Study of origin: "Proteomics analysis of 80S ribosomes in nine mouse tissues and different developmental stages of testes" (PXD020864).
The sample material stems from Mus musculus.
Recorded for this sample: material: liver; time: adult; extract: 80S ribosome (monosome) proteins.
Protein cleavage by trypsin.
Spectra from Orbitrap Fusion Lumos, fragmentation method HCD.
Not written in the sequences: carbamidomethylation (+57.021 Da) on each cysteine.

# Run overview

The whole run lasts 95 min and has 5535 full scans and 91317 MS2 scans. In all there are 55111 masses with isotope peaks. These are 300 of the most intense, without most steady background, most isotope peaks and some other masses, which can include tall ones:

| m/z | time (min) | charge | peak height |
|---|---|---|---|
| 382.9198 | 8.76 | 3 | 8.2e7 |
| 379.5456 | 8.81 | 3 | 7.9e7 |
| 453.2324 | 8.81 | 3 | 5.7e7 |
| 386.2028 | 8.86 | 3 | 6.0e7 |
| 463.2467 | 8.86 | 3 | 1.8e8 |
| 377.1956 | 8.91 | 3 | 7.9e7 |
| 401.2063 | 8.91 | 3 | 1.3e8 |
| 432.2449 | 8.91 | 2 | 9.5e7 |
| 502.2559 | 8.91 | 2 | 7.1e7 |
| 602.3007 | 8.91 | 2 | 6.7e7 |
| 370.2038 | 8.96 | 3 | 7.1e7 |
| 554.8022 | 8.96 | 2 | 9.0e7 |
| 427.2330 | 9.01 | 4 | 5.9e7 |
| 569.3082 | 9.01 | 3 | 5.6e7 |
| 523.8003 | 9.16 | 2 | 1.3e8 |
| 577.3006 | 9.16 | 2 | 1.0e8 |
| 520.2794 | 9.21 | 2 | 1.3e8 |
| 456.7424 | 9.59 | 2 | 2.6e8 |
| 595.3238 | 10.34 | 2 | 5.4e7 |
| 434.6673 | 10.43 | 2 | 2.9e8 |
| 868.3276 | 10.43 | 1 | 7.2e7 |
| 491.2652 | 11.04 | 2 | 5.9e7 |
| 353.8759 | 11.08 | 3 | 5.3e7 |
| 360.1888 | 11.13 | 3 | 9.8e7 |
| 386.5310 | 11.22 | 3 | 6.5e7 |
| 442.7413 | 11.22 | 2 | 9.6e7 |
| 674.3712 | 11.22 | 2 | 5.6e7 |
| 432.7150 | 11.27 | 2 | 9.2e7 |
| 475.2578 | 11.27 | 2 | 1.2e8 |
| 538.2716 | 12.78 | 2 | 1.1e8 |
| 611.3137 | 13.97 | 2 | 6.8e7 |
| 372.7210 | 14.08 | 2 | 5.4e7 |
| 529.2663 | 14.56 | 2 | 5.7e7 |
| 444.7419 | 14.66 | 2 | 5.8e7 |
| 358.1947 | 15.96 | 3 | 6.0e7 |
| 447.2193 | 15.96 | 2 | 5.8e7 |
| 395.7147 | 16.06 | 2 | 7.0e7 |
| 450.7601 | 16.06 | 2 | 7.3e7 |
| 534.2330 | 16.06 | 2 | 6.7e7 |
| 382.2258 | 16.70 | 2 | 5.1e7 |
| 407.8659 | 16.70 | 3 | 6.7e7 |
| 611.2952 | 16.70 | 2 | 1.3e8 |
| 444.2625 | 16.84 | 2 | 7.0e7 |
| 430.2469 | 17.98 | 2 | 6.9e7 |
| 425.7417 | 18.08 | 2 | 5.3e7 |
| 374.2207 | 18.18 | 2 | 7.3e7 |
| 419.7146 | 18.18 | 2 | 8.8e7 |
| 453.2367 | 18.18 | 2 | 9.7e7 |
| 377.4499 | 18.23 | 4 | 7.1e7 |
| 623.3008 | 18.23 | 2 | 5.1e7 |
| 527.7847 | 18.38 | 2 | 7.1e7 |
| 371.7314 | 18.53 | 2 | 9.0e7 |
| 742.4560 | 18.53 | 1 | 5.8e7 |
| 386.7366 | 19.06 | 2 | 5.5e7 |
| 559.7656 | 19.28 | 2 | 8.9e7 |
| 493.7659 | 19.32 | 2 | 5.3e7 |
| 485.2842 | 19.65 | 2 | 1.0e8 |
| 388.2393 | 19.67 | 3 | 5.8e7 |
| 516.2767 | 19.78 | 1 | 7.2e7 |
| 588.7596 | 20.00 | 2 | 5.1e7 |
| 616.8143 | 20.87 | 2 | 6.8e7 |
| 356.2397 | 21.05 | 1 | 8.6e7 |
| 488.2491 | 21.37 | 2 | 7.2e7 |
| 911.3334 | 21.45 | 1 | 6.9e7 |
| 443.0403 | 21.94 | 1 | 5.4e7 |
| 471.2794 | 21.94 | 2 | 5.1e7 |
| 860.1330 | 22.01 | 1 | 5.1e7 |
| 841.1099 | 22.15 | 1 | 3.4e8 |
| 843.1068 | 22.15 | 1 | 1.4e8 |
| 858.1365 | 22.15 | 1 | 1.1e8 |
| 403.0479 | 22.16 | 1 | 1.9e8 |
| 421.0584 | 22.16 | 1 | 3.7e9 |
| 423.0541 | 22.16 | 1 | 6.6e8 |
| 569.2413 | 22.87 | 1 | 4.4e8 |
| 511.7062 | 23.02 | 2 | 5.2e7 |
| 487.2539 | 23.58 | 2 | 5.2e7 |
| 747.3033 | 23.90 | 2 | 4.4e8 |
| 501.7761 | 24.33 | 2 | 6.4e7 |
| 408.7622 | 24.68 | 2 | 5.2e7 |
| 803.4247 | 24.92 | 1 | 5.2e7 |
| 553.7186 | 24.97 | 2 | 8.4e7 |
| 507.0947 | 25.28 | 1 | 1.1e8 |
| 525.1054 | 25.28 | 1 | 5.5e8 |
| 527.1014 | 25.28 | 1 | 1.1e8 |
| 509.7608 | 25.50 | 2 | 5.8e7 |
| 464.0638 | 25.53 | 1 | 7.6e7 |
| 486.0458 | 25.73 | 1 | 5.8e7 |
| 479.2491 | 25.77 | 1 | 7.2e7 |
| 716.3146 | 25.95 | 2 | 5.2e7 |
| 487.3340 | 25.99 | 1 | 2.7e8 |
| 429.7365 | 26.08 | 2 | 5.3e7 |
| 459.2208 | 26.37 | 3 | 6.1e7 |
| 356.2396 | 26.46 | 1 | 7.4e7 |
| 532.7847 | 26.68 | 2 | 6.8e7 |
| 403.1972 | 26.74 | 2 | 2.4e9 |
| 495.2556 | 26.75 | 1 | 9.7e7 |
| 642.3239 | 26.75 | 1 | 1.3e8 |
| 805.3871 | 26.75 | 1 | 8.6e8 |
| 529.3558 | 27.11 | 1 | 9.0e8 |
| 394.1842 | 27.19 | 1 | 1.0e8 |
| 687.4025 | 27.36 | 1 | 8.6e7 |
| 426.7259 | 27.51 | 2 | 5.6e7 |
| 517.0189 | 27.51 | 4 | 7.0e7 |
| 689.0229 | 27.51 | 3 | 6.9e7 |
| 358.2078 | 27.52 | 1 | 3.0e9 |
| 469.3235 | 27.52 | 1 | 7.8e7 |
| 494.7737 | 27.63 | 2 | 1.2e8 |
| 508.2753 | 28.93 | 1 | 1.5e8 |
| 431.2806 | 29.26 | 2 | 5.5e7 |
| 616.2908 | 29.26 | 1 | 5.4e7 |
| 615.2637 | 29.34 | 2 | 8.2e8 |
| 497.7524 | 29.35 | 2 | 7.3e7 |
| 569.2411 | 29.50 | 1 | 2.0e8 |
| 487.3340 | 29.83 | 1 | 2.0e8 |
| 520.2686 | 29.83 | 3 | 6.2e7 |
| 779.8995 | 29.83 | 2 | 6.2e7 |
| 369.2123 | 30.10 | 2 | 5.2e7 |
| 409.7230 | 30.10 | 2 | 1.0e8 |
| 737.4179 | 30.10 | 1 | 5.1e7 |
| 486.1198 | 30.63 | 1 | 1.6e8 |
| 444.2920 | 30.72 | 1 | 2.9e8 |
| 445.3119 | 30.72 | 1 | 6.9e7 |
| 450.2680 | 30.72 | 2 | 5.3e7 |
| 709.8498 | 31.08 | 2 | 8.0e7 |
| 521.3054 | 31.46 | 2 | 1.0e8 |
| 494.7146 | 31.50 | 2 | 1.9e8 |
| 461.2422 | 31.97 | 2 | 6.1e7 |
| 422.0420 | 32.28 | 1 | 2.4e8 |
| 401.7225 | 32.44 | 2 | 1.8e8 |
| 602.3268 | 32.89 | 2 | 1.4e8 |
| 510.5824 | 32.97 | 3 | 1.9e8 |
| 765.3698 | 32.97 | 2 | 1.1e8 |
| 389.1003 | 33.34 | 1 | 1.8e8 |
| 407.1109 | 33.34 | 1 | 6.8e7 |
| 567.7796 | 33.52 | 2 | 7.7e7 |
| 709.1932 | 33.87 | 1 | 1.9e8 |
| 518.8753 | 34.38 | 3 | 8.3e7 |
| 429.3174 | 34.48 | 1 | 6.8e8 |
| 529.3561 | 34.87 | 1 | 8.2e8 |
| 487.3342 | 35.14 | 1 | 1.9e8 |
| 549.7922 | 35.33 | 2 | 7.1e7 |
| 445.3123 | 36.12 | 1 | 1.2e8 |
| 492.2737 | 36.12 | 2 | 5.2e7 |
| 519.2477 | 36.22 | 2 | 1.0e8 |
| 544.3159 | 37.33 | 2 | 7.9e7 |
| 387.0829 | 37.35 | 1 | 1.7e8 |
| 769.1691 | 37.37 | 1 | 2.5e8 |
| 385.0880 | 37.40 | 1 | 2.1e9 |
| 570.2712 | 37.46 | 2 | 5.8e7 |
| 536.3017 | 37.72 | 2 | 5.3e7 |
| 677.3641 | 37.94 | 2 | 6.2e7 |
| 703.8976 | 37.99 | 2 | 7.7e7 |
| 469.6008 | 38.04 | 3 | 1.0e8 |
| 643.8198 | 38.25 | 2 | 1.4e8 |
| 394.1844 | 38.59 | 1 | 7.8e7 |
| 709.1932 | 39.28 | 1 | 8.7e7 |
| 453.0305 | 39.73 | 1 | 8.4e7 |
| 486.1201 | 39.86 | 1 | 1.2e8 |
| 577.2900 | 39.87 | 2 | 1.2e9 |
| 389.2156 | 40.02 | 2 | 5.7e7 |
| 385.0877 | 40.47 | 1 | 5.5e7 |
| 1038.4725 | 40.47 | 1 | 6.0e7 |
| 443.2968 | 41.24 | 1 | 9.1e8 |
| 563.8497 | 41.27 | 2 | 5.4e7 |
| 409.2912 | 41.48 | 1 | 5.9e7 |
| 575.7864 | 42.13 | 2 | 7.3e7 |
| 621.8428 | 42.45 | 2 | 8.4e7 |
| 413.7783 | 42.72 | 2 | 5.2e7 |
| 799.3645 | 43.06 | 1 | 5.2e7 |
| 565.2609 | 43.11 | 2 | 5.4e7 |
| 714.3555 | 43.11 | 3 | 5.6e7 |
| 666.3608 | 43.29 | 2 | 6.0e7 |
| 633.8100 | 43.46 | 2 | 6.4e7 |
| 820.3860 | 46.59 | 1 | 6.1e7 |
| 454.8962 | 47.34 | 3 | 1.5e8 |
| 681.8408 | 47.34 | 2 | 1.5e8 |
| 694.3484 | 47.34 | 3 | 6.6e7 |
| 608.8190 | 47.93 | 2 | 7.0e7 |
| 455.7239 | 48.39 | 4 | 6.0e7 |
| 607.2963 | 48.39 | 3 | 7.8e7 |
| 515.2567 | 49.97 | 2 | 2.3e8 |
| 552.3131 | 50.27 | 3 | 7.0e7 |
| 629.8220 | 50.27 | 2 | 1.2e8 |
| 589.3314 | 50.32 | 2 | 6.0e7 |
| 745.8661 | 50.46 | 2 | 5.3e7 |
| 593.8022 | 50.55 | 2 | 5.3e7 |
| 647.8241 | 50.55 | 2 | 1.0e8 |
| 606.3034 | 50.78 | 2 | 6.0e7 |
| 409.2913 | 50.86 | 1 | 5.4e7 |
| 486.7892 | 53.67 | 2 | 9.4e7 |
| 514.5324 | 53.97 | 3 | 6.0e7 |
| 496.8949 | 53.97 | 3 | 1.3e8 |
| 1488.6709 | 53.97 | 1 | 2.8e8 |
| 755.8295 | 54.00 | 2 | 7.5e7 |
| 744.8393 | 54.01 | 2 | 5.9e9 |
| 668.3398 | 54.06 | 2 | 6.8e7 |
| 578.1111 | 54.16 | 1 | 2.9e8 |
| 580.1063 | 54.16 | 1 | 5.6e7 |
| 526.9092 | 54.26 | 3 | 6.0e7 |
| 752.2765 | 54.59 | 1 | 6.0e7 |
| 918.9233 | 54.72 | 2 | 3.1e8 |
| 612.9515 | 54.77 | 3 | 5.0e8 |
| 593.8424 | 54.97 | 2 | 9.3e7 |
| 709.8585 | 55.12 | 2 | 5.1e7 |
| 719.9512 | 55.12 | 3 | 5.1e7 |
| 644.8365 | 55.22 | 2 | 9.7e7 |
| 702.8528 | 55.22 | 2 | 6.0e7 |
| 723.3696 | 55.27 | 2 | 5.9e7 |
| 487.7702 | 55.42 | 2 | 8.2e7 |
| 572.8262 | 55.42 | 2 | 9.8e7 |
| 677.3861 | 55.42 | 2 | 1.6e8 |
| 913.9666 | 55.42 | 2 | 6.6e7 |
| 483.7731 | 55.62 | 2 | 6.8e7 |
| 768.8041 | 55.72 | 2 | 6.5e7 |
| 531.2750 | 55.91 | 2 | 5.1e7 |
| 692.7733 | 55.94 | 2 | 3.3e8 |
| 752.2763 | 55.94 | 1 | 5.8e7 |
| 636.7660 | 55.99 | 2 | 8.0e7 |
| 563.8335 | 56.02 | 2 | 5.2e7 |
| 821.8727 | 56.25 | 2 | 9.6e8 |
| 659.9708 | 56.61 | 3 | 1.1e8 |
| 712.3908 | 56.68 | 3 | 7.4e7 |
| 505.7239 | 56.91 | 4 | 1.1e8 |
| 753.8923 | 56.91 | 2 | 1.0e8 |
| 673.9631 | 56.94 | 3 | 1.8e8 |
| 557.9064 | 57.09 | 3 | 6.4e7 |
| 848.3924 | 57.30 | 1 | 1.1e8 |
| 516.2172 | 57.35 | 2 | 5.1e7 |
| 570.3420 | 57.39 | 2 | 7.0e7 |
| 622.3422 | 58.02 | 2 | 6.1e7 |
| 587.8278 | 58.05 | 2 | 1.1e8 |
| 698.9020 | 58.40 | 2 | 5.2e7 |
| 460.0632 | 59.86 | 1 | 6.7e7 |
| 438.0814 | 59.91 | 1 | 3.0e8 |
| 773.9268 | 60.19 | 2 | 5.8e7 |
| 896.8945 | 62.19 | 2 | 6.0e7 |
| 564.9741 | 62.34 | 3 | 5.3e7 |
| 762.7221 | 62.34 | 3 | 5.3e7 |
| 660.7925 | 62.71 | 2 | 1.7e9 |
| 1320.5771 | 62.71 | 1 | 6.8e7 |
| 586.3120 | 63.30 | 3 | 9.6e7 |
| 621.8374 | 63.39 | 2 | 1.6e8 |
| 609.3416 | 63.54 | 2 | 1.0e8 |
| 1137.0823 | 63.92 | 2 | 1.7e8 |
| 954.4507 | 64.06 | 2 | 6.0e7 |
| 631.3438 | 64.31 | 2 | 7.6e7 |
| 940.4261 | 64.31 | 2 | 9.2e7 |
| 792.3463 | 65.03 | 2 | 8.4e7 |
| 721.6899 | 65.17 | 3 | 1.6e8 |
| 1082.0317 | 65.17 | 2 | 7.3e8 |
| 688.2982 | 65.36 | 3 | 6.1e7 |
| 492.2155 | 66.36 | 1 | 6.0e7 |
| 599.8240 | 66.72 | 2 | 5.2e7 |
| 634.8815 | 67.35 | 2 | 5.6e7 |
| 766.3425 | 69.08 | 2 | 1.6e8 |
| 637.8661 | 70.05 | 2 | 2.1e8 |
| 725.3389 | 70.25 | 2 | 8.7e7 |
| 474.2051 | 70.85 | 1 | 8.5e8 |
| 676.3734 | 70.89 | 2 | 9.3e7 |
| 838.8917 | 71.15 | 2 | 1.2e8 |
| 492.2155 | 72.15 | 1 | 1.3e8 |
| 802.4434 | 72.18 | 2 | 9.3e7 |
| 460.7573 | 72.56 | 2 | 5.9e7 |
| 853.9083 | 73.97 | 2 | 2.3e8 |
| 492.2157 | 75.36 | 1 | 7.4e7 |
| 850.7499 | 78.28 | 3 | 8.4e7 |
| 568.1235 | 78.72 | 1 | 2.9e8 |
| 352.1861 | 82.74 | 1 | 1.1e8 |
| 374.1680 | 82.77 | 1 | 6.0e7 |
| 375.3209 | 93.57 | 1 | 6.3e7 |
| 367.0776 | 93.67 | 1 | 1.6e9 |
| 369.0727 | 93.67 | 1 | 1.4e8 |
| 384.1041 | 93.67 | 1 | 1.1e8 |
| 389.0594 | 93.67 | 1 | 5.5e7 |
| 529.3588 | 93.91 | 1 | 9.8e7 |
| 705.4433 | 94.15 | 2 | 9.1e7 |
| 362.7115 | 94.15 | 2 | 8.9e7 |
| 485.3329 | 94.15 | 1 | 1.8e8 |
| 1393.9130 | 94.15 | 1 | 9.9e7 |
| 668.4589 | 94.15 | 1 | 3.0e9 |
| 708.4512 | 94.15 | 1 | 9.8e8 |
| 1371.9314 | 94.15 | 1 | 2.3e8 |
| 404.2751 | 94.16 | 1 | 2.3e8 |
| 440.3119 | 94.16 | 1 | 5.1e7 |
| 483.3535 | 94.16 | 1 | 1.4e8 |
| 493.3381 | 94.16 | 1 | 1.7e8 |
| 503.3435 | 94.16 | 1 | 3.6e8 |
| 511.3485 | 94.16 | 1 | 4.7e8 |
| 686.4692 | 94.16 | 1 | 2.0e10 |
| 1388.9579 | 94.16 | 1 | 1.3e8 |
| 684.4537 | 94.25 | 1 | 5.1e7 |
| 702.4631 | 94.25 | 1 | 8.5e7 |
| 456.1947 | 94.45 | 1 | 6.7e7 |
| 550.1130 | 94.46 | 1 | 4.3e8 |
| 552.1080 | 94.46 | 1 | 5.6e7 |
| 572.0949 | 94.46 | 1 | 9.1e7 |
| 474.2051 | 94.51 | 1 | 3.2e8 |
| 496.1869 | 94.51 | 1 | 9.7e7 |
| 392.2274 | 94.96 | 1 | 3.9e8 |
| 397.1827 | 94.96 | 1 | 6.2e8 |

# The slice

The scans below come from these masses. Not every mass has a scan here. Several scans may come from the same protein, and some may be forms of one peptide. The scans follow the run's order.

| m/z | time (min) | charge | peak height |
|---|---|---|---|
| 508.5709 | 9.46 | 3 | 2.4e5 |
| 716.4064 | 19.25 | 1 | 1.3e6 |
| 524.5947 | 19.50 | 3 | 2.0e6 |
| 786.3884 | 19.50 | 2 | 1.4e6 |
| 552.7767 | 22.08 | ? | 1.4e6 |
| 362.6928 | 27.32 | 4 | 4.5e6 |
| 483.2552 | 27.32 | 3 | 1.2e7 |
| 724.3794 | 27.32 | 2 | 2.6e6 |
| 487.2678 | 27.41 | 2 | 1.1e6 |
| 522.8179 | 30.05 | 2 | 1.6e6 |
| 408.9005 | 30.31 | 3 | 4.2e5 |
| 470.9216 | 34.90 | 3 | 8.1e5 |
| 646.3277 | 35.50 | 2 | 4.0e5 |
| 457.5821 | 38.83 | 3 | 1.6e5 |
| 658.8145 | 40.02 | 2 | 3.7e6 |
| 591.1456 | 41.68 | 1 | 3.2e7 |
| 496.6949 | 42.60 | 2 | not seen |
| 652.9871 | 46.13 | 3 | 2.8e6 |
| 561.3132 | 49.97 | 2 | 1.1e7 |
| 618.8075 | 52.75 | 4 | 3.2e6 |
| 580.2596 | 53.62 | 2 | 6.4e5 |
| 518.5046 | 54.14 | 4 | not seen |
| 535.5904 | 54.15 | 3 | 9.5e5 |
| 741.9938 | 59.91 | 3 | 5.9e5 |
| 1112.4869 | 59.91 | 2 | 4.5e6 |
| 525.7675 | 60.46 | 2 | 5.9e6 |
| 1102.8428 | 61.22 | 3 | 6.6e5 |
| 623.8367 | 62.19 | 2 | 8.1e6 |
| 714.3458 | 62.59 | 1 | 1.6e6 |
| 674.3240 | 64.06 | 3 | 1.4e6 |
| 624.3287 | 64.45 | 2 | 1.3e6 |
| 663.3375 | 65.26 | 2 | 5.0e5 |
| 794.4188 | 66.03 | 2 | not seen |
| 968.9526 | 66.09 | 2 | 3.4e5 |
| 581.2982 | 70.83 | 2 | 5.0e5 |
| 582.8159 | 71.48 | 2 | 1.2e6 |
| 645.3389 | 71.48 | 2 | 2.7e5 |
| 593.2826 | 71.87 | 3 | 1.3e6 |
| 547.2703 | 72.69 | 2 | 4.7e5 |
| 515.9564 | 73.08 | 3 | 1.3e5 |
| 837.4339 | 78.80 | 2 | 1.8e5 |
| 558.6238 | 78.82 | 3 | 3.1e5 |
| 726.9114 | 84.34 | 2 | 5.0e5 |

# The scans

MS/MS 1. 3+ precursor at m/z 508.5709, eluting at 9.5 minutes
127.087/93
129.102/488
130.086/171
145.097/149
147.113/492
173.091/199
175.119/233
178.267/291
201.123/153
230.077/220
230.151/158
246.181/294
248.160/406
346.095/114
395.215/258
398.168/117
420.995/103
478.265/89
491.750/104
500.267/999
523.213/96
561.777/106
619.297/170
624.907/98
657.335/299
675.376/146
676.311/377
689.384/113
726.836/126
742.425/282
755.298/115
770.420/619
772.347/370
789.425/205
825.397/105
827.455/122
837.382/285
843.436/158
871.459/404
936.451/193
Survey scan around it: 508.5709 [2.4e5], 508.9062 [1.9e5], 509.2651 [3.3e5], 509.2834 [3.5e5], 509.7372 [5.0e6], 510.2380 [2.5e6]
Fragment assignments:
mz,ion
129.102,y(1)-H2O+
130.086,y(1)-NH3+
145.097,a(2)+
147.113,y(1)+
173.091,b(2)+
523.213,y(4)+
561.777,y(10)++
619.297,y(11)++
676.311,y(12)++
726.836,y(13)++
837.382,y(7)+
936.451,y(8)+
Top hit: ATNDSVVADKSCEK
Conf.: near certain

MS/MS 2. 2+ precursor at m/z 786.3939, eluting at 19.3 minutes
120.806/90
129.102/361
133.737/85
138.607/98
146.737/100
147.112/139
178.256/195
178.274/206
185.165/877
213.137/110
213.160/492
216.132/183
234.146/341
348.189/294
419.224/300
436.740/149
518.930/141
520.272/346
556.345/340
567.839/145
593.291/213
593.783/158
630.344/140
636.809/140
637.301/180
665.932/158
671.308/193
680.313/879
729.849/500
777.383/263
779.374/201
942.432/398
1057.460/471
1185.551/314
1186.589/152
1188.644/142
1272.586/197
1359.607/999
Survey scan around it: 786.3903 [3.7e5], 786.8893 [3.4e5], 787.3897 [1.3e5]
Fragment assignments:
mz,ion
129.102,y(1)-H2O+
147.112,y(1)+
185.165,a(2)+
213.160,b(2)+
216.132,y(2)-H2O+
234.146,y(2)+
348.189,y(3)+
419.224,y(4)+
520.272,y(5)+
630.344,b(6)+
671.308,y(12)-H2O++
680.313,y(12)++
729.849,y(13)++
777.383,p-H2O++
779.374,y(7)+
942.432,y(8)+
1057.460,y(9)+
1185.551,y(10)+
1272.586,y(11)+
1359.607,y(12)+
Top hit: IVSSKDYCVTANSK
Conf.: very likely

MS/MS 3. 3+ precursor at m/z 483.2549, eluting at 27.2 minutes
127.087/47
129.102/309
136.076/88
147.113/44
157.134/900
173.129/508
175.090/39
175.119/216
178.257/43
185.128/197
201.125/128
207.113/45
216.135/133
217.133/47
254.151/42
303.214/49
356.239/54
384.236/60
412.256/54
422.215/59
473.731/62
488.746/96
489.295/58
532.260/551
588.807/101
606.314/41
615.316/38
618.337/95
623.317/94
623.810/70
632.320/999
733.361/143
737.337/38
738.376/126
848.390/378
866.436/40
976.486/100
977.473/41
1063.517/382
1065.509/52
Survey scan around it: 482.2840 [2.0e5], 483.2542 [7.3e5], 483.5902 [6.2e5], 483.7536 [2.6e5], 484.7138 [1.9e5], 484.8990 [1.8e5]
Fragment assignments:
mz,ion
157.134,a(2)+
173.129,internal IS-CO
175.119,y(1)+
185.128,b(2)+
201.125,internal IS
216.135,internal SK
254.151,b(3)-H2O+
303.214,y(2)+
488.746,y(7)++
489.295,y(3)+
532.260,y(8)++
588.807,y(9)++
618.337,y(4)+
623.317,y(10)-H2O++
623.810,y(10)-NH3++
632.320,y(10)++
733.361,y(5)+
848.390,y(6)+
976.486,y(7)+
1063.517,y(8)+
Top hit: AISISKDDEWKR
Conf.: near certain

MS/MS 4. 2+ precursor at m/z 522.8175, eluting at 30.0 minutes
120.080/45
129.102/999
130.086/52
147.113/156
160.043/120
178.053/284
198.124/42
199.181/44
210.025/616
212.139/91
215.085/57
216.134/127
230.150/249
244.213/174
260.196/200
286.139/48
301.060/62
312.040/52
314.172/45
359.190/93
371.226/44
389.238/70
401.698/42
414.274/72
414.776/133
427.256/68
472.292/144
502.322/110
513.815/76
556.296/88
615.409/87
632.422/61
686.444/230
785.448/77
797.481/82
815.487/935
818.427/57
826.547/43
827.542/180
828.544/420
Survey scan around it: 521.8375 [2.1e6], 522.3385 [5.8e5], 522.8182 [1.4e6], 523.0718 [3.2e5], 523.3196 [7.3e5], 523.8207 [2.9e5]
Fragment assignments:
mz,ion
129.102,y(1)-H2O+
130.086,y(1)-NH3+
147.113,y(1)+
212.139,b(2)-H2O+
230.150,b(2)+
260.196,y(2)+
314.172,internal EAL
359.190,b(3)+
371.226,y(3)-H2O+
389.238,y(3)+
427.256,internal EALL
472.292,y(8)++
502.322,y(4)+
513.815,p-H2O++
615.409,y(5)+
686.444,y(6)+
785.448,b(7)+
797.481,y(7)-H2O+
815.487,y(7)+
Top hit: TKEALLELK
Conf.: near certain

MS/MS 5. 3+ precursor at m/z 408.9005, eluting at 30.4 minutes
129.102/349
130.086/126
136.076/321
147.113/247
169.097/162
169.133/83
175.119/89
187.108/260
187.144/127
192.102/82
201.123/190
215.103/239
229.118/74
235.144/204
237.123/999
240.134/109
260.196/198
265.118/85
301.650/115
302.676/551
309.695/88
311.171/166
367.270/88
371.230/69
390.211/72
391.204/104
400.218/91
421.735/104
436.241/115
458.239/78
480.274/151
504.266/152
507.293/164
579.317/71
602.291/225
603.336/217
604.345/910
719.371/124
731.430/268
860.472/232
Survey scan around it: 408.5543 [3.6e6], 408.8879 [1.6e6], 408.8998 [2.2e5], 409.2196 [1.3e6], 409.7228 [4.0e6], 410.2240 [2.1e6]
Fragment assignments:
mz,ion
129.102,y(1)-H2O+
130.086,y(1)-NH3+
147.113,y(1)+
260.196,y(2)+
436.241,b(3)+
579.317,y(5)+
Top hit: (+43.01)-RVHPISTMIK
Conf.: long shot

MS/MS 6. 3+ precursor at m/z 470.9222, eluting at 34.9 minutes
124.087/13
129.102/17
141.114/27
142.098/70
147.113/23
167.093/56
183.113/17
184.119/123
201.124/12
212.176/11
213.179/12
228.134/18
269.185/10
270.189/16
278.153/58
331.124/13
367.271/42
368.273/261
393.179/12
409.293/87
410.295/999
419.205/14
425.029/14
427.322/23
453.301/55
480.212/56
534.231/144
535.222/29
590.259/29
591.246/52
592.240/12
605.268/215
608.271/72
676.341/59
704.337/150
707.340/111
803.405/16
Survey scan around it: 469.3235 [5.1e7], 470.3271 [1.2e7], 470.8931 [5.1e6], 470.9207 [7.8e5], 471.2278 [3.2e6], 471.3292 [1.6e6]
Fragment assignments:
mz,ion
129.102,y(1)-H2O+
147.113,y(1)+
201.124,a(2)+
Top hit: EVLDNLDSHLKK
Conf.: toss-up

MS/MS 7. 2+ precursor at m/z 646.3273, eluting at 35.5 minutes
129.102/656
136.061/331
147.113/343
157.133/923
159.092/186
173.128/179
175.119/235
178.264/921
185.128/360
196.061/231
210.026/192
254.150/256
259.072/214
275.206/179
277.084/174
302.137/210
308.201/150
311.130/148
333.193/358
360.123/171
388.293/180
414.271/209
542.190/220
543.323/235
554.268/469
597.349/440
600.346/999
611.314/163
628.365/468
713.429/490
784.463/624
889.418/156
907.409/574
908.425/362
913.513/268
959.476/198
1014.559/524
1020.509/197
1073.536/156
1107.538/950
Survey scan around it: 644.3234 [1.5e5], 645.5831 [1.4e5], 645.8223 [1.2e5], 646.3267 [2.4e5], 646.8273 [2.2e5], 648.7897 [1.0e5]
Compared with scan 3, this peptide measures about 156.10 Da lighter. Shared peaks include scan 3's b(2)+. Moved by the same mass, divided by the ion's charge: that scan's y(2)+ to 147.113 (y(1)+ here), y(3)+ to 333.193 (y(2)+ here), y(8)+ to 907.409 (y(7)+ here), y(10)++ to 554.268 (y(9)++ here).
Fragment assignments:
mz,ion
129.102,y(1)-H2O+
147.113,y(1)+
157.133,a(2)+
159.092,Imm-W
185.128,b(2)+
254.150,b(3)-H2O+
333.193,y(2)+
554.268,y(9)++
889.418,y(7)-H2O+
907.409,y(7)+
959.476,b(9)+
1020.509,y(8)+
1107.538,y(9)+
Top hit: AISISKDDEWK
Conf.: near certain
Probable co-eluting peptide: EM(+15.99)TEALGPGTIR, charge 2, m/z 645.82; its peaks: y(1)+ 175.119, b(2)+ 277.084, y(5)+ 543.323, y(6)+ 600.346, y(7)+ 713.429, y(8)+ 784.463, y(9)+ 913.513, y(10)+ 1014.559

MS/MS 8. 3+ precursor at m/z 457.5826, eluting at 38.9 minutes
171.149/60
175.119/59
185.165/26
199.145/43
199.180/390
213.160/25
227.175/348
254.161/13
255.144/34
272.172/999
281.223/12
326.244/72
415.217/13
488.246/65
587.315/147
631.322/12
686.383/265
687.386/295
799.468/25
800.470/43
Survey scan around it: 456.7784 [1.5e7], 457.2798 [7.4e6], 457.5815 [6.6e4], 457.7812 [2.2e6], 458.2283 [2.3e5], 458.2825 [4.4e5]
Fragment assignments:
mz,ion
175.119,y(1)+
254.161,y(2)-H2O+
255.144,y(2)-NH3+
272.172,y(2)+
587.315,b(6)+
687.386,y(6)+
Top hit: TSPSLTPTRGTPR
Conf.: long shot
Also possible: TQRRGSQPSTPR (long shot)
Probable co-eluting peptide: LLVVTDPR, charge 2, m/z 456.78; its peaks: b(2)+ 227.175, b(3)+ 326.244, y(4)+ 488.246, y(6)+ 686.383, y(7)+ 799.468

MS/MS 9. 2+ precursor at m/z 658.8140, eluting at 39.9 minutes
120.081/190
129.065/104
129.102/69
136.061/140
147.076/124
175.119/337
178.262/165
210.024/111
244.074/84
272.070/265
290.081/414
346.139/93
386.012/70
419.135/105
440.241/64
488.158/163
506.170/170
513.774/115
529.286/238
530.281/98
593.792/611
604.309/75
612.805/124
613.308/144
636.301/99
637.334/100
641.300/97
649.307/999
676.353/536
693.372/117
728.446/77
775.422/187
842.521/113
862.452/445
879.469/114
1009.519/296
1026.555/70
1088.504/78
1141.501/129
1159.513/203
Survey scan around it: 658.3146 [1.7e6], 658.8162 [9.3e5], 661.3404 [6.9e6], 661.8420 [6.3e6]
Fragment assignments:
mz,ion
120.081,Imm-F
175.119,y(1)+
272.070,b(2)-H2O+
290.081,b(2)+
419.135,b(3)-H2O+
440.241,y(7)++
506.170,b(4)-H2O+
513.774,y(8)++
529.286,y(4)-NH3+
593.792,y(9)++
649.307,p-H2O++
676.353,y(5)-NH3+
693.372,y(5)+
775.422,y(6)-NH3+
862.452,y(7)-NH3+
879.469,y(7)+
1009.519,y(8)-NH3+
1026.555,y(8)+
1141.501,b(9)+
Top hit: ECFSVFTNRR picked at isotope +1
Conf.: near certain

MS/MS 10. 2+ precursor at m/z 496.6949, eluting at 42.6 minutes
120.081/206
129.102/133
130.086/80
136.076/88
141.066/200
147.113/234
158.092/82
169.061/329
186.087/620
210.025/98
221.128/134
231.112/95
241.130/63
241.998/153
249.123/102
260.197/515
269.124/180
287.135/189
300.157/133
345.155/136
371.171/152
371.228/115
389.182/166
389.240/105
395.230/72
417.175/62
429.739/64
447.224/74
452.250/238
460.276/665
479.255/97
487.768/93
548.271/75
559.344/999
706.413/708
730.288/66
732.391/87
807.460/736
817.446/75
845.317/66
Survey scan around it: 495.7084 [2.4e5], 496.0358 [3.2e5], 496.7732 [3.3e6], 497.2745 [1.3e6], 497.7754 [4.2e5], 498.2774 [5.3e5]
Fragment assignments:
mz,ion
120.081,Imm-F
129.102,y(1)-H2O+
130.086,y(1)-NH3+
136.076,Imm-Y
147.113,y(1)+
730.288,y(5)+
845.317,y(6)+
Top hit: FDMECYK
Conf.: very likely
Probable co-eluting peptide: ANTFVAELK, charge 2, m/z 496.77; its peaks: b(2)+ 186.087, y(2)+ 260.197, b(3)+ 287.135, y(3)+ 389.240, y(4)+ 460.276, y(5)+ 559.344, y(6)+ 706.413, y(7)+ 807.460

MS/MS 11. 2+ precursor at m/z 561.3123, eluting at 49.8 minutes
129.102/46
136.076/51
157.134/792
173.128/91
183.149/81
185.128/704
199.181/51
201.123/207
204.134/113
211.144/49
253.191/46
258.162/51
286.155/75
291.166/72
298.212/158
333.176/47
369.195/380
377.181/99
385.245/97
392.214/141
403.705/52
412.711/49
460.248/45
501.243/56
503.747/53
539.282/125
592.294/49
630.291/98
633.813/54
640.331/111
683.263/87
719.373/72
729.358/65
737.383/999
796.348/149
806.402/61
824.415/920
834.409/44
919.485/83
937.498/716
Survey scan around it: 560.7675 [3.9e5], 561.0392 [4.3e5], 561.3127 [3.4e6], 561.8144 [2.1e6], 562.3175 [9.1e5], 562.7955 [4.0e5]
Fragment assignments:
mz,ion
129.102,y(1)-H2O+
157.134,a(2)+
173.128,internal LS-CO
185.128,b(2)+
201.123,internal LS
204.134,y(2)+
291.166,y(3)+
298.212,b(3)+
369.195,y(7)++
385.245,b(4)+
392.214,y(4)+
403.705,y(8)-H2O++
412.711,y(8)++
460.248,y(9)-H2O++
539.282,y(5)+
640.331,y(6)+
719.373,y(7)-H2O+
737.383,y(7)+
806.402,y(8)-H2O+
824.415,y(8)+
919.485,y(9)-H2O+
937.498,y(9)+
Top hit: ALLSPTFTSGK
Conf.: near certain

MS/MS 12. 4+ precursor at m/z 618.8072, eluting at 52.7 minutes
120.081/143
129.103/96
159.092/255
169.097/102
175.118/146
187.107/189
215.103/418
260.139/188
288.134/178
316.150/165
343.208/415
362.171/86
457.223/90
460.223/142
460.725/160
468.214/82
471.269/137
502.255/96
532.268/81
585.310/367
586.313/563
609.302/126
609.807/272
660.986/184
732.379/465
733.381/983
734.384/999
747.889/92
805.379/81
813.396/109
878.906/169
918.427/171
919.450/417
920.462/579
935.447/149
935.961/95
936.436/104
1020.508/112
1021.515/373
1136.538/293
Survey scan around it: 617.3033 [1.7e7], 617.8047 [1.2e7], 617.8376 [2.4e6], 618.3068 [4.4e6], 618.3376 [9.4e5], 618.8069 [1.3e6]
Fragment assignments:
mz,ion
120.081,Imm-F
129.103,y(1)-H2O+
187.107,a(2)+
215.103,b(2)+
362.171,b(3)+
585.310,b(5)-H2O+
747.889,y(13)++
813.396,y(14)++
878.906,y(15)++
935.447,y(16)++
Top hit: VDFLQLMMNSHNNSKDKVSHK
Conf.: very likely

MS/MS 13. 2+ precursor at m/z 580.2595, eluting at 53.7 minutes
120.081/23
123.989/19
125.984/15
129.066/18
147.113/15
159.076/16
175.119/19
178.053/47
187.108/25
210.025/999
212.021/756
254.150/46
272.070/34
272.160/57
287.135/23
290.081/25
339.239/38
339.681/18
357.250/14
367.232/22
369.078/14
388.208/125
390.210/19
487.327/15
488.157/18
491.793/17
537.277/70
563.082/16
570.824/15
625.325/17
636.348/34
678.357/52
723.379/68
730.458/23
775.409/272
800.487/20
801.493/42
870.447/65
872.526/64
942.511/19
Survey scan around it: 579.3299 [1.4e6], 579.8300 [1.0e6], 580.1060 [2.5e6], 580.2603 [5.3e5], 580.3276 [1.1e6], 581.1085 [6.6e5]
Fragment assignments:
mz,ion
120.081,Imm-F
175.119,y(1)+
272.070,b(2)-H2O+
290.081,b(2)+
390.210,y(3)+
537.277,y(4)+
636.348,y(5)+
723.379,y(6)+
870.447,y(7)+
Top hit: ECFSVFTNR
Conf.: very likely

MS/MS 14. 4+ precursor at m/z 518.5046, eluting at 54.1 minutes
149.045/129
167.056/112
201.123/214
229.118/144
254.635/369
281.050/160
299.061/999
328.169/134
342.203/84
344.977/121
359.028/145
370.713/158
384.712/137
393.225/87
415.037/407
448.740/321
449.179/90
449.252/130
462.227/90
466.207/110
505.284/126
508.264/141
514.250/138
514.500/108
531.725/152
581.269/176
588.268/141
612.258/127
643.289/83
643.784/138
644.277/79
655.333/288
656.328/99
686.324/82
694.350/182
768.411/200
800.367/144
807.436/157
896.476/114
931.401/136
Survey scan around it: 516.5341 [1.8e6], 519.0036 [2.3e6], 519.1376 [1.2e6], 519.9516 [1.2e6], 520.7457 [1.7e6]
Fragment assignments:
mz,ion
254.635,b(4)++
328.169,b(5)++
384.712,b(6)++
448.740,b(7)++
462.227,y(4)+
466.207,y(8)++
505.284,b(8)++
508.264,b(4)+
514.250,p-NH3++++
514.500,p-NH3++++ 13C
531.725,y(9)++
588.268,y(10)++
643.289,y(11)-H2O++
643.784,y(11)-NH3++
655.333,b(5)+
686.324,y(6)+
768.411,b(6)+
800.367,y(7)+
896.476,b(7)+
931.401,y(8)+
Top hit: HRVDFLQLMMNSHNNSK
Conf.: near certain

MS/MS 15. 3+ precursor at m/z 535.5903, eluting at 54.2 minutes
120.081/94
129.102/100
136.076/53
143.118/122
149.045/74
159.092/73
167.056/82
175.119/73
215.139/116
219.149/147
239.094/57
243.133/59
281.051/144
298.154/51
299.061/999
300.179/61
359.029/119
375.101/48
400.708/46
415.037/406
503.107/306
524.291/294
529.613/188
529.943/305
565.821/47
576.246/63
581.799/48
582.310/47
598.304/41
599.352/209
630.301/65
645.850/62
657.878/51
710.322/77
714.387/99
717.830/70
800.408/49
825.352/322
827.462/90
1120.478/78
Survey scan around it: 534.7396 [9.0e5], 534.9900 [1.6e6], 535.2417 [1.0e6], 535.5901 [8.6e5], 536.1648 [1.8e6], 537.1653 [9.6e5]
Fragment assignments:
mz,ion
120.081,Imm-F
129.102,y(1)-H2O+
136.076,Imm-Y
143.118,a(2)+
159.092,Imm-W
598.304,y(4)+
710.322,y(5)-NH3+
717.830,y(10)++
1120.478,y(8)+
Top hit: GLWKFDMECYKK
Conf.: very likely

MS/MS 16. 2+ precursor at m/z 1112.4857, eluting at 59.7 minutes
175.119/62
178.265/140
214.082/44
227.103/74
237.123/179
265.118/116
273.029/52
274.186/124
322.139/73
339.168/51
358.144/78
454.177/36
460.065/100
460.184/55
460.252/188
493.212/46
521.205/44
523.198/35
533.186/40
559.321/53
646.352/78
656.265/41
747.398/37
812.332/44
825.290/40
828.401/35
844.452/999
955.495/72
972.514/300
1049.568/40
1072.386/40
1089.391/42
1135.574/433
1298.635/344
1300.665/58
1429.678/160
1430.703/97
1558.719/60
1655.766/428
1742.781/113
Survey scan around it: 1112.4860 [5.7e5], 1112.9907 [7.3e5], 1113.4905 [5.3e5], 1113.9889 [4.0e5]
Fragment assignments:
mz,ion
175.119,y(1)+
227.103,internal PE
237.123,a(2)+
265.118,b(2)+
274.186,y(2)+
322.139,b(3)+
358.144,internal PEM
460.252,y(4)+
521.205,internal PEMY
559.321,y(5)+
646.352,y(6)+
747.398,y(7)+
812.332,internal PEMYYQ
844.452,y(8)+
972.514,y(9)+
1089.391,b(9)+
1135.574,y(10)+
1298.635,y(11)+
1429.678,y(12)+
1558.719,y(13)+
1655.766,y(14)+
Top hit: TYGCSPEMYYQPTSVGEVR
Conf.: near certain

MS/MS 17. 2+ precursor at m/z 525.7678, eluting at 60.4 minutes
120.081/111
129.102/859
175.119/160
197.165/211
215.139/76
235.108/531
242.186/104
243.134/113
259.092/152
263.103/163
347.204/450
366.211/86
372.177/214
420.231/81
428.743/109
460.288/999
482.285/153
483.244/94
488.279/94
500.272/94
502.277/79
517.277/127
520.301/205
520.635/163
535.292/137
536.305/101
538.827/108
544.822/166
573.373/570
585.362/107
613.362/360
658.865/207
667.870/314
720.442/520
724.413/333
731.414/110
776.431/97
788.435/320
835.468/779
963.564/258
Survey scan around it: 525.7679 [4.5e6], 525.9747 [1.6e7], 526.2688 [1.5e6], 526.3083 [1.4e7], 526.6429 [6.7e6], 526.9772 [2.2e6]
Fragment assignments:
mz,ion
120.081,Imm-F
129.102,y(1)-H2O+
235.108,a(2)+
263.103,b(2)+
366.211,y(7)++
517.277,y(5)-H2O+
535.292,y(5)+
731.414,y(7)+
788.435,y(8)+
Top hit: DFGPVGIMSK
Conf.: very likely
Probable co-eluting peptide: KIEEIKDFLLTAR, charge 3, m/z 525.97; its peaks: y(1)+ 175.119, b(2)+ 242.186, y(3)+ 347.204, y(4)+ 460.288, b(4)+ 500.272, y(5)+ 573.373, y(6)+ 720.442, y(7)+ 835.468, y(8)+ 963.564

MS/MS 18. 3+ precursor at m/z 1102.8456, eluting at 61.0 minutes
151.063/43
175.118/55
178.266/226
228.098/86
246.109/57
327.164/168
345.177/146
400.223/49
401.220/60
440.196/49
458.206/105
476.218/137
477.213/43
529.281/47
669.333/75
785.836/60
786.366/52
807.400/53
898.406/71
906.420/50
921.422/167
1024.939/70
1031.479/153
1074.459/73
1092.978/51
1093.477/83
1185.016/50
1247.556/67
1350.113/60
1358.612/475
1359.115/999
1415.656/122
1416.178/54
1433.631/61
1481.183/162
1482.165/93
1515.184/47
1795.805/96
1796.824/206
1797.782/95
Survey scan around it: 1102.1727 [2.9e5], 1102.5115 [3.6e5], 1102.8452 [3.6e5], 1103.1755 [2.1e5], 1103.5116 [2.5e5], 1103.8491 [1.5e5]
Fragment assignments:
mz,ion
175.118,y(1)+
228.098,b(3)-H2O+
246.109,b(3)+
327.164,b(4)-H2O+
345.177,b(4)+
458.206,b(5)-H2O+
476.218,b(5)+
669.333,internal PSYALH
898.406,y(14)++
1031.479,y(8)+
1092.978,y(17)++
1093.477,y(17)++ 13C
1247.556,y(10)+
1358.612,y(22)++
1359.115,y(22)++ 13C
1433.631,y(11)+
1795.805,y(14)+
Top hit: GSTVMIPSYALHHDPQHWSEPEEFQPER picked at isotope +2
Conf.: near certain

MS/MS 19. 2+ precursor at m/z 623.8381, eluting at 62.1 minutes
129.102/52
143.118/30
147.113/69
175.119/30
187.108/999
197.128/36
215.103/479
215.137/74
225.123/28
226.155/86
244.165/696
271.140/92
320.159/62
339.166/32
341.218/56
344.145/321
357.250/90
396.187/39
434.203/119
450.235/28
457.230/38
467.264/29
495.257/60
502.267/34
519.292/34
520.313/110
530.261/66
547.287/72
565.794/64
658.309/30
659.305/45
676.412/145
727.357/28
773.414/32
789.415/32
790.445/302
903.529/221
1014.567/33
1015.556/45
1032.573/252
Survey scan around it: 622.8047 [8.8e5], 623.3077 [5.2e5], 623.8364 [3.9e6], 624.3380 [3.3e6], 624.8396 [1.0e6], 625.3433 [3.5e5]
Fragment assignments:
mz,ion
129.102,y(1)-H2O+
147.113,y(1)+
187.108,a(2)+
215.103,b(2)+
226.155,y(2)-H2O+
244.165,y(2)+
271.140,internal NGV
320.159,internal GVY
344.145,b(3)+
357.250,y(3)+
434.203,internal NGVY
457.230,b(4)+
520.313,y(4)+
727.357,b(7)+
773.414,y(7)-NH3+
790.445,y(7)+
903.529,y(8)+
1014.567,y(9)-H2O+
1032.573,y(9)+
Top hit: DVELNGVYIPK
Conf.: near certain

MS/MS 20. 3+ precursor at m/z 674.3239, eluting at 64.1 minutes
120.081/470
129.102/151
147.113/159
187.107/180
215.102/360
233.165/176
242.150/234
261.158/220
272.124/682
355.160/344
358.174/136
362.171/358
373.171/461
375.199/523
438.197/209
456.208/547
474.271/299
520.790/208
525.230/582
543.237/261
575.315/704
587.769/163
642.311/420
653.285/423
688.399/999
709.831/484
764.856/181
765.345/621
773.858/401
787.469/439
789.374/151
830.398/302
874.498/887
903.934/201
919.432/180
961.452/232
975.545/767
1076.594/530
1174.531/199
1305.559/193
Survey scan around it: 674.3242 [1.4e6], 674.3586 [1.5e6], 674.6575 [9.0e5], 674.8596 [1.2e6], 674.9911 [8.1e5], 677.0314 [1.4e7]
Relative to scan 12, the neutral mass is about 451.25 Da lighter. Shared peaks include scan 12's b(2)+ and b(3)+. Moved by the same mass, divided by the ion's charge: that scan's y(14)++ to 587.769 (y(10)++ here), y(15)++ to 653.285 (y(11)++ here), y(16)++ to 709.831 (y(12)++ here).
Fragment assignments:
mz,ion
120.081,Imm-F
129.102,y(1)-H2O+
147.113,y(1)+
187.107,a(2)+
215.102,b(2)+
362.171,b(3)+
587.769,y(10)++
653.285,y(11)++
709.831,y(12)++
764.856,y(13)-H2O++
765.345,y(13)-NH3++
773.858,y(13)++
830.398,y(14)++
903.934,y(15)++
961.452,y(16)++
1174.531,y(10)+
1305.559,y(11)+
Top hit: VDFLQLMMNSHNNSKDK
Conf.: likely
Also possible: VDFLQLMM(+15.99)NAHNNSKDK (long shot)

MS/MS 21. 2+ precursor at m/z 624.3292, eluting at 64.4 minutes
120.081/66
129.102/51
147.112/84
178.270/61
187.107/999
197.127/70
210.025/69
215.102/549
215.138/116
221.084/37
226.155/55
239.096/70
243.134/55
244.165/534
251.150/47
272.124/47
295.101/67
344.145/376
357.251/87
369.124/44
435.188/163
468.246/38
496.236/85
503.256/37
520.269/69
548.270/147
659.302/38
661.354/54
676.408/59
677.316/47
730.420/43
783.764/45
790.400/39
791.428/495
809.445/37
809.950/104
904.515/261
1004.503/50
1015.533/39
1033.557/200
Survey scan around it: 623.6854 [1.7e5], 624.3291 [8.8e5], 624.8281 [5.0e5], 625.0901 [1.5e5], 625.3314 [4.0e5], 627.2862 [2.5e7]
Compared with scan 19, this peptide measures about 0.98 Da heavier. Shared peaks include that scan's b(2)+, b(3)+, y(1)+, y(2)+ and y(3)+. Shifted by that mass: that scan's y(7)+ to 791.428, y(8)+ to 904.515, y(9)+ to 1033.557.
Fragment assignments:
mz,ion
129.102,y(1)-H2O+
147.112,y(1)+
187.107,a(2)+
215.102,b(2)+
215.138,internal EL-CO
226.155,y(2)-H2O+
243.134,internal EL
244.165,y(2)+
272.124,internal N(+0.98)GV
344.145,b(3)+
357.251,y(3)+
435.188,internal N(+0.98)GVY
676.408,y(6)+
791.428,y(7)+
904.515,y(8)+
1004.503,b(9)+
1015.533,y(9)-H2O+
1033.557,y(9)+
Top hit: DVELN(+0.98)GVYIPK
Conf.: near certain

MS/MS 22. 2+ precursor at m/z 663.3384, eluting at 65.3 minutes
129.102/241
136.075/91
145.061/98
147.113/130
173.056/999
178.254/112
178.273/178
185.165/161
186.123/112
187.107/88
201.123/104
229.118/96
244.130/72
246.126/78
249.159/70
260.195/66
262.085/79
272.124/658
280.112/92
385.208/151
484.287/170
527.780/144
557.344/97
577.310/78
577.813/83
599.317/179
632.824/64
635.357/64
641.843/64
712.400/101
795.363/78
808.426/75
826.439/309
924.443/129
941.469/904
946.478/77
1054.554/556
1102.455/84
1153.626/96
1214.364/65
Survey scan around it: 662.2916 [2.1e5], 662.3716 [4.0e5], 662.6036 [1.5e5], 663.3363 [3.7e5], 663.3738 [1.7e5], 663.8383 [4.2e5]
Fragment assignments:
mz,ion
129.102,y(1)-H2O+
145.061,a(1)+
147.113,y(1)+
173.056,b(1)+
201.123,internal LD-CO
229.118,internal LD
244.130,a(2)+
260.195,y(2)+
272.124,b(2)+
385.208,b(3)+
484.287,y(4)+
527.780,y(9)++
577.310,y(10)++
577.813,y(10)++ 13C
599.317,y(5)+
712.400,y(6)+
808.426,y(7)-H2O+
826.439,y(7)+
924.443,y(8)-NH3+
941.469,y(8)+
1054.554,y(9)+
1153.626,y(10)+
Top hit: (+43.01)-EVLDNLDSHLK
Conf.: very likely

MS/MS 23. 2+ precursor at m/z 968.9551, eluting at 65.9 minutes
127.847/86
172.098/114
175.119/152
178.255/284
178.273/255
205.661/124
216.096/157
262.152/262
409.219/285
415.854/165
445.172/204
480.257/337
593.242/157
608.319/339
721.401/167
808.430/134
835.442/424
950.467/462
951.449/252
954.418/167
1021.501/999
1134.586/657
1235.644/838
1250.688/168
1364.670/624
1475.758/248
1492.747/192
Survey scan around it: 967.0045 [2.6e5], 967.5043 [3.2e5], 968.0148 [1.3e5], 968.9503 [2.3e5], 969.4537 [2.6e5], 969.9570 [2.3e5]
Fragment assignments:
mz,ion
175.119,y(1)+
216.096,b(3)+
262.152,y(2)+
409.219,y(3)+
445.172,b(5)+
480.257,y(4)+
608.319,y(5)+
721.401,y(6)+
835.442,y(7)+
950.467,y(8)+
1021.501,y(9)+
1134.586,y(10)+
1235.644,y(11)+
1364.670,y(12)+
1492.747,y(13)+
Top hit: SGANDQETLADNIQAFSR
Conf.: near certain

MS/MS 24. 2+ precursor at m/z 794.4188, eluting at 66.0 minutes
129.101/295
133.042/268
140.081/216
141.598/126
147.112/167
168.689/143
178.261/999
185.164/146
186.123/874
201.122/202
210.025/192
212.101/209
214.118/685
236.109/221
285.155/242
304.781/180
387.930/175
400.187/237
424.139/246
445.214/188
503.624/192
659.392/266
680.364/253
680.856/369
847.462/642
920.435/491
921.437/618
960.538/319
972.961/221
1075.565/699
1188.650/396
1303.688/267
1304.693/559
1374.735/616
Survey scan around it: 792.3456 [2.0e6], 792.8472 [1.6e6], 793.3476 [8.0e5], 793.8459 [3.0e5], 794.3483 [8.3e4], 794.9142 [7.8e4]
Fragment assignments:
mz,ion
186.123,a(2)+
201.122,internal LS
214.118,b(2)+
285.155,b(3)+
400.187,b(4)+
659.392,y(6)+
847.462,y(8)+
960.538,y(9)+
1075.565,y(10)+
1188.650,y(11)+
1303.688,y(12)+
1374.735,y(13)+
Top hit: NVADIDLSTSVLGQR
Conf.: near certain

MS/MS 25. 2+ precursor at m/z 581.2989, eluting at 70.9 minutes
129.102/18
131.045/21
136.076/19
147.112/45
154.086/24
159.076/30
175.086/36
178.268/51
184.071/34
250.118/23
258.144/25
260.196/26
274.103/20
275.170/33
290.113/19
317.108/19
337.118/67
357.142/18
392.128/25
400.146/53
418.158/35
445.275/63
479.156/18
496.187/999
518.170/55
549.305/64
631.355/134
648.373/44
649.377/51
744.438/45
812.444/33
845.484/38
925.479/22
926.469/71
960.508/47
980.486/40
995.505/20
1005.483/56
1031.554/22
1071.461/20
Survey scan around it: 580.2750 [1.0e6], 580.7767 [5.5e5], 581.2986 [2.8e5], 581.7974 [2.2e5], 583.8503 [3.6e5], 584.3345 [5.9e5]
Fragment assignments:
mz,ion
129.102,y(1)-H2O+
131.045,b(1)+
147.112,y(1)+
184.071,b(2)-H2O+
258.144,y(2)-NH3+
275.170,y(2)+
317.108,b(3)+
400.146,b(4)-H2O+
418.158,b(4)+
445.275,y(4)+
631.355,y(5)+
744.438,y(6)+
845.484,y(7)+
960.508,y(8)+
1031.554,y(9)+
Top hit: (+43.01)-SADTLWGIQK
Conf.: very likely

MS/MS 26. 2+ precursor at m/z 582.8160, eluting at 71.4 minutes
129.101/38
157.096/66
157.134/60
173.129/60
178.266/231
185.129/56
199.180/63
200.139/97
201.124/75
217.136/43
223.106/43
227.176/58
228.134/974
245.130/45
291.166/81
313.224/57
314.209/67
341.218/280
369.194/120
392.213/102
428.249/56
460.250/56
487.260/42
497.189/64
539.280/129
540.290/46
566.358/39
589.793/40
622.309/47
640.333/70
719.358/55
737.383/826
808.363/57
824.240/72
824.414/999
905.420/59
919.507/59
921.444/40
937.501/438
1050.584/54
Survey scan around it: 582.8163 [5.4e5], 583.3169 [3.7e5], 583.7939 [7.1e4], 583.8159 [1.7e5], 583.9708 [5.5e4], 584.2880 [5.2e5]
Relative to scan 11, the neutral mass is about 43.01 Da heavier. The peaks in common include scan 11's y(3)+, y(4)+, y(5)+, y(6)+, y(7)+, y(7)++, y(8)+ and y(9)+. Shifted by that mass: scan 11's b(2)+ to 228.134, b(3)+ to 341.218, b(4)+ to 428.249.
Fragment assignments:
mz,ion
129.101,y(1)-H2O+
173.129,internal LS-CO
199.180,internal LL-CO
200.139,a(2)+
201.124,internal LS
227.176,internal LL
228.134,b(2)+
291.166,y(3)+
313.224,a(3)+
314.209,internal LLS
341.218,b(3)+
369.194,y(7)++
392.213,y(4)+
428.249,b(4)+
460.250,y(9)-H2O++
539.280,y(5)+
640.333,y(6)+
737.383,y(7)+
824.414,y(8)+
937.501,y(9)+
1050.584,y(10)+
Top hit: (+43.01)-ALLSPTFTSGK
Conf.: very likely

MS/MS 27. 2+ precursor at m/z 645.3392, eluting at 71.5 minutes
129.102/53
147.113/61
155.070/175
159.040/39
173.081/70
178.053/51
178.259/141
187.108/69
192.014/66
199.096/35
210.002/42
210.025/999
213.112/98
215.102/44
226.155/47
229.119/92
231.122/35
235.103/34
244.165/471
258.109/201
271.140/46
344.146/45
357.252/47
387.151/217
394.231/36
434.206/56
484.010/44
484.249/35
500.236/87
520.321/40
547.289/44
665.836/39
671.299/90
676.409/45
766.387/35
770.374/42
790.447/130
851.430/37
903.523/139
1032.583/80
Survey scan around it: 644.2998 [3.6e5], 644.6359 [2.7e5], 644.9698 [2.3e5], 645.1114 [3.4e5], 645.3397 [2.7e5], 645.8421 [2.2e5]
Against scan 19, the neutral mass is about 43.00 Da heavier. Shared peaks include that scan's y(1)+, y(2)+, y(3)+, y(4)+, y(7)+, y(8)+ and y(9)+. Moved by the same mass: scan 19's b(2)+ to 258.109, b(3)+ to 387.151, b(4)+ to 500.236, b(7)+ to 770.374.
Fragment assignments:
mz,ion
129.102,y(1)-H2O+
147.113,y(1)+
159.040,b(1)+
226.155,y(2)-H2O+
229.119,internal VE
244.165,y(2)+
258.109,b(2)+
271.140,internal NGV
357.252,y(3)+
387.151,b(3)+
434.206,internal NGVY
500.236,b(4)+
520.321,y(4)+
671.299,b(6)+
676.409,y(6)+
770.374,b(7)+
790.447,y(7)+
903.523,y(8)+
1032.583,y(9)+
Top hit: (+43.01)-DVELNGVYIPK
Conf.: very likely

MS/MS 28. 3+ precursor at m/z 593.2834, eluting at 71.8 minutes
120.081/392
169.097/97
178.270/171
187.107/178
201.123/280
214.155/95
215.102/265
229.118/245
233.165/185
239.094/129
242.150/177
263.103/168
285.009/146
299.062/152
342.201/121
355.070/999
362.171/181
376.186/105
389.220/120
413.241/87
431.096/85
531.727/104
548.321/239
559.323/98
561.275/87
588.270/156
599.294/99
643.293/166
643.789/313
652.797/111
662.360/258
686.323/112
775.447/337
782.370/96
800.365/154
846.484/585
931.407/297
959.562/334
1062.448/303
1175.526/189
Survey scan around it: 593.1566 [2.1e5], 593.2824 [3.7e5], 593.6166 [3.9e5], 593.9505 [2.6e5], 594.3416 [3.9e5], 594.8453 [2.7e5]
Against scan 14, this peptide measures about 293.16 Da lighter. Recurring here: scan 14's y(6)+, y(7)+, y(8)+, y(9)++ and y(10)++. Shifted by that mass: scan 14's b(4)+ to 215.102 (b(2)+ here), b(5)+ to 362.171 (b(3)+ here).
Fragment assignments:
mz,ion
120.081,Imm-F
187.107,a(2)+
215.102,b(2)+
362.171,b(3)+
376.186,internal DFL
389.220,internal FLQ
531.727,y(9)++
588.270,y(10)++
599.294,y(5)+
643.293,y(11)-H2O++
643.789,y(11)-NH3++
686.323,y(6)+
782.370,y(13)++
800.365,y(7)+
931.407,y(8)+
1062.448,y(9)+
1175.526,y(10)+
Top hit: VDFLQLMMNSHNNSK
Conf.: near certain

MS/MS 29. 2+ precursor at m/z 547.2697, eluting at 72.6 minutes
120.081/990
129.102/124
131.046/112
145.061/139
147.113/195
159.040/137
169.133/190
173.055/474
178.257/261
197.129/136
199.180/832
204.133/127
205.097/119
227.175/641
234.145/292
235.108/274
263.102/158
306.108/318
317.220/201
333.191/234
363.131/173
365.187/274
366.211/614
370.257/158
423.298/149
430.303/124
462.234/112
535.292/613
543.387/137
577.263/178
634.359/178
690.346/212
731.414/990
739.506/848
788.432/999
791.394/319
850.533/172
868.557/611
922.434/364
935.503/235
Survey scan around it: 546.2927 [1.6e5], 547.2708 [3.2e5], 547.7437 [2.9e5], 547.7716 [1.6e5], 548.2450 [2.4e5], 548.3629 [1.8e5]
Against scan 17, this peptide measures about 43.00 Da heavier. Shared peaks include scan 17's y(5)+, y(7)+, y(7)++ and y(8)+. Shifted by that mass: scan 17's b(2)+ to 306.108.
Fragment assignments:
mz,ion
120.081,Imm-F
129.102,y(1)-H2O+
131.046,a(1)+
147.113,y(1)+
159.040,b(1)+
169.133,internal PV-CO
197.129,internal PV
205.097,internal FG
234.145,y(2)+
306.108,b(2)+
363.131,b(3)+
365.187,y(3)+
366.211,y(7)++
535.292,y(5)+
634.359,y(6)+
731.414,y(7)+
788.432,y(8)+
935.503,y(9)+
Top hit: (+43.01)-DFGPVGIMSK
Conf.: very likely

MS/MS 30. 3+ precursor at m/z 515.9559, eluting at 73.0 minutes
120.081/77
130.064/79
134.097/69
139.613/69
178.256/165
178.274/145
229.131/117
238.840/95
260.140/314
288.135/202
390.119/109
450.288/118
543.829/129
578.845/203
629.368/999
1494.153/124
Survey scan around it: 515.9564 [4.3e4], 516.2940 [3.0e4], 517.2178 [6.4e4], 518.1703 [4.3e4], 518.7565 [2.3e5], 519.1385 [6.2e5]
Fragment assignments:
mz,ion
260.140,a(2)+
288.135,b(2)+
450.288,y(8)++
578.845,y(11)++
629.368,y(12)++
Top hit: TWTAADVAAIITRR picked at isotope +1
Conf.: toss-up

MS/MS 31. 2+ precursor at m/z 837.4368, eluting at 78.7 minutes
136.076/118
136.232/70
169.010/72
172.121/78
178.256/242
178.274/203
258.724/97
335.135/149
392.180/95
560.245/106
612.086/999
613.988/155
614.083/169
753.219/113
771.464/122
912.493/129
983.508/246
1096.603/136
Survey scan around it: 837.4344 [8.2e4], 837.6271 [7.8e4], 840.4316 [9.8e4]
Fragment assignments:
mz,ion
136.076,Imm-Y
392.180,b(3)+
560.245,b(4)-H2O+
912.493,y(7)+
983.508,y(8)+
1096.603,y(9)+
Top hit: LDYWLAYETIMKK
Conf.: very likely

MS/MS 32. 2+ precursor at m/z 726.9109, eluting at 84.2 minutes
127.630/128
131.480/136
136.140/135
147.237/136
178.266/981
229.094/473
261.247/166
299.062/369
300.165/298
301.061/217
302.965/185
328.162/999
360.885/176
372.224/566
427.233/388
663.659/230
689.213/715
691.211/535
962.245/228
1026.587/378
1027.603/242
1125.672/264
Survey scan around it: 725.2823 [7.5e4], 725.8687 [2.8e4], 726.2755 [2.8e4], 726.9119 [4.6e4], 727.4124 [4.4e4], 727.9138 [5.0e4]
Fragment assignments:
mz,ion
229.094,b(2)+
300.165,a(3)+
328.162,b(3)+
372.224,y(3)+
427.233,b(4)+
1026.587,y(10)+
1125.672,y(11)+
Top hit: (+43.01)-ANVVASALAQIPQK
Conf.: toss-up

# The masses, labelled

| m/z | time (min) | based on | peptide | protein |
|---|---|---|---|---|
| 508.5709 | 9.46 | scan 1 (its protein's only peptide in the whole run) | ATNDSVVADKSCEK | Psmb10 (rests on one peptide) |
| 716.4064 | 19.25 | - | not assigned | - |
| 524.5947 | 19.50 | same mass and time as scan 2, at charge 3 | IVSSKDYCVTANSK | Ldha |
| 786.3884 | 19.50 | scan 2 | IVSSKDYCVTANSK | Ldha |
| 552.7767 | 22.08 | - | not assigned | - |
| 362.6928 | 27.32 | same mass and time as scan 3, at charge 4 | AISISKDDEWKR | Cyp3a11 |
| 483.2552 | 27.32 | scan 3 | AISISKDDEWKR | Cyp3a11 |
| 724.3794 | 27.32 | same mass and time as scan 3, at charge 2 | AISISKDDEWKR | Cyp3a11 |
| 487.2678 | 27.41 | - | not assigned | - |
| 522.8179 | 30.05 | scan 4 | TKEALLELK | Gulo |
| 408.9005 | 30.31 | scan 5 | (+43.01)-RVHPISTMIK (only a guess) | Ldha, if the peptide is right |
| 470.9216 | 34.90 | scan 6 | EVLDNLDSHLKK (uncertain) | Gulo, if the peptide is right |
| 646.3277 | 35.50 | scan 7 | AISISKDDEWK | Cyp3a11 |
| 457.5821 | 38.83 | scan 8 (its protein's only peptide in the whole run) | TSPSLTPTRGTPR (only a guess) | Caskin2, if the peptide is right (rests on one peptide) |
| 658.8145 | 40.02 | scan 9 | ECFSVFTNRR picked at isotope +1 | Cyp3a11 (or a close relative) |
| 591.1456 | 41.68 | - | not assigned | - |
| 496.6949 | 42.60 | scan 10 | FDMECYK | Cyp3a11 |
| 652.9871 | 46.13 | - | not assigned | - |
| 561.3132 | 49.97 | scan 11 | ALLSPTFTSGK | Cyp3a11 (or a close relative) |
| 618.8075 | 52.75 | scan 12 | VDFLQLMMNSHNNSKDKVSHK | Cyp3a11 |
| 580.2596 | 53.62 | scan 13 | ECFSVFTNR | Cyp3a11 (or a close relative) |
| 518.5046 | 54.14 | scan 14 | HRVDFLQLMMNSHNNSK | Cyp3a11 |
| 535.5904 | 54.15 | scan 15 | GLWKFDMECYKK | Cyp3a11 |
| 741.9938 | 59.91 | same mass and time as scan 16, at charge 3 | TYGCSPEMYYQPTSVGEVR | Gulo |
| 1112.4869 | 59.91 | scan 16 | TYGCSPEMYYQPTSVGEVR | Gulo |
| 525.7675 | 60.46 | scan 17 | DFGPVGIMSK | Cyp3a11 |
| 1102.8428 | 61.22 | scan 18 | GSTVMIPSYALHHDPQHWSEPEEFQPER picked at isotope +2 | Cyp3a11 |
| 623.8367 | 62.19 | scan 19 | DVELNGVYIPK | Cyp3a11 (or a close relative) |
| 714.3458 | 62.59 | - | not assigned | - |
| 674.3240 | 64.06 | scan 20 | VDFLQLMMNSHNNSKDK (uncertain) | Cyp3a11, if the peptide is right |
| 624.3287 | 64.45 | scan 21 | DVELN(+0.98)GVYIPK | Cyp3a11 (or a close relative) |
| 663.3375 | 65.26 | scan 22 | (+43.01)-EVLDNLDSHLK | Gulo |
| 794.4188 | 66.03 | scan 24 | NVADIDLSTSVLGQR | Hao1 |
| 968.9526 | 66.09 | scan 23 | SGANDQETLADNIQAFSR | Hao1 |
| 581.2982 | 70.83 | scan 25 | (+43.01)-SADTLWGIQK | Ldha |
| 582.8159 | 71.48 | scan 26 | (+43.01)-ALLSPTFTSGK | Cyp3a11 (or a close relative) |
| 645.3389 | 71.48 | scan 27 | (+43.01)-DVELNGVYIPK | Cyp3a11 (or a close relative) |
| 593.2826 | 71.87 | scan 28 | VDFLQLMMNSHNNSK | Cyp3a11 |
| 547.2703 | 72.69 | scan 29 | (+43.01)-DFGPVGIMSK | Cyp3a11 |
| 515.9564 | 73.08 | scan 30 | TWTAADVAAIITRR picked at isotope +1 (uncertain) | H2-Q10, if the peptide is right |
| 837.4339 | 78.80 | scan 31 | LDYWLAYETIMKK | Gulo |
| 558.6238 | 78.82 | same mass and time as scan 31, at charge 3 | LDYWLAYETIMKK | Gulo |
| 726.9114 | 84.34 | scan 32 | (+43.01)-ANVVASALAQIPQK (only a guess) | Ugt2b1, if the peptide is right |

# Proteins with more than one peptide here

- Scans 2 and 25: 2 peptides of L-lactate dehydrogenase A chain (Ldha, P06151). These scans cover residues 77-90 and 319-328 of its 332 residues. Scan 5 may belong here too.
- Scans 3, 7, 9, 10, 11, 12, 13, 14, 15, 17, 18, 19, 21, 26, 27, 28 and 29: 13 peptides of Cytochrome P450 3A11 (Cyp3a11, Q64459). These scans cover residues 56-67, 97-128, 131-141, 267-289 and 381-419 of its 504 residues. 4 of the peptides could also come from a close relative. Scan 20 may belong here too.
- Scans 4, 16, 22 and 31: 4 peptides of L-gulonolactone oxidase (Gulo, P58710). These scans cover residues 16-34, 201-211, 316-324 and 377-389 of its 440 residues. Scan 6 may belong here too.
- Scans 23 and 24: 2 peptides of 2-Hydroxyacid oxidase 1 (Hao1, Q9WU19). These scans cover residues 29-46 and 56-70 of its 370 residues.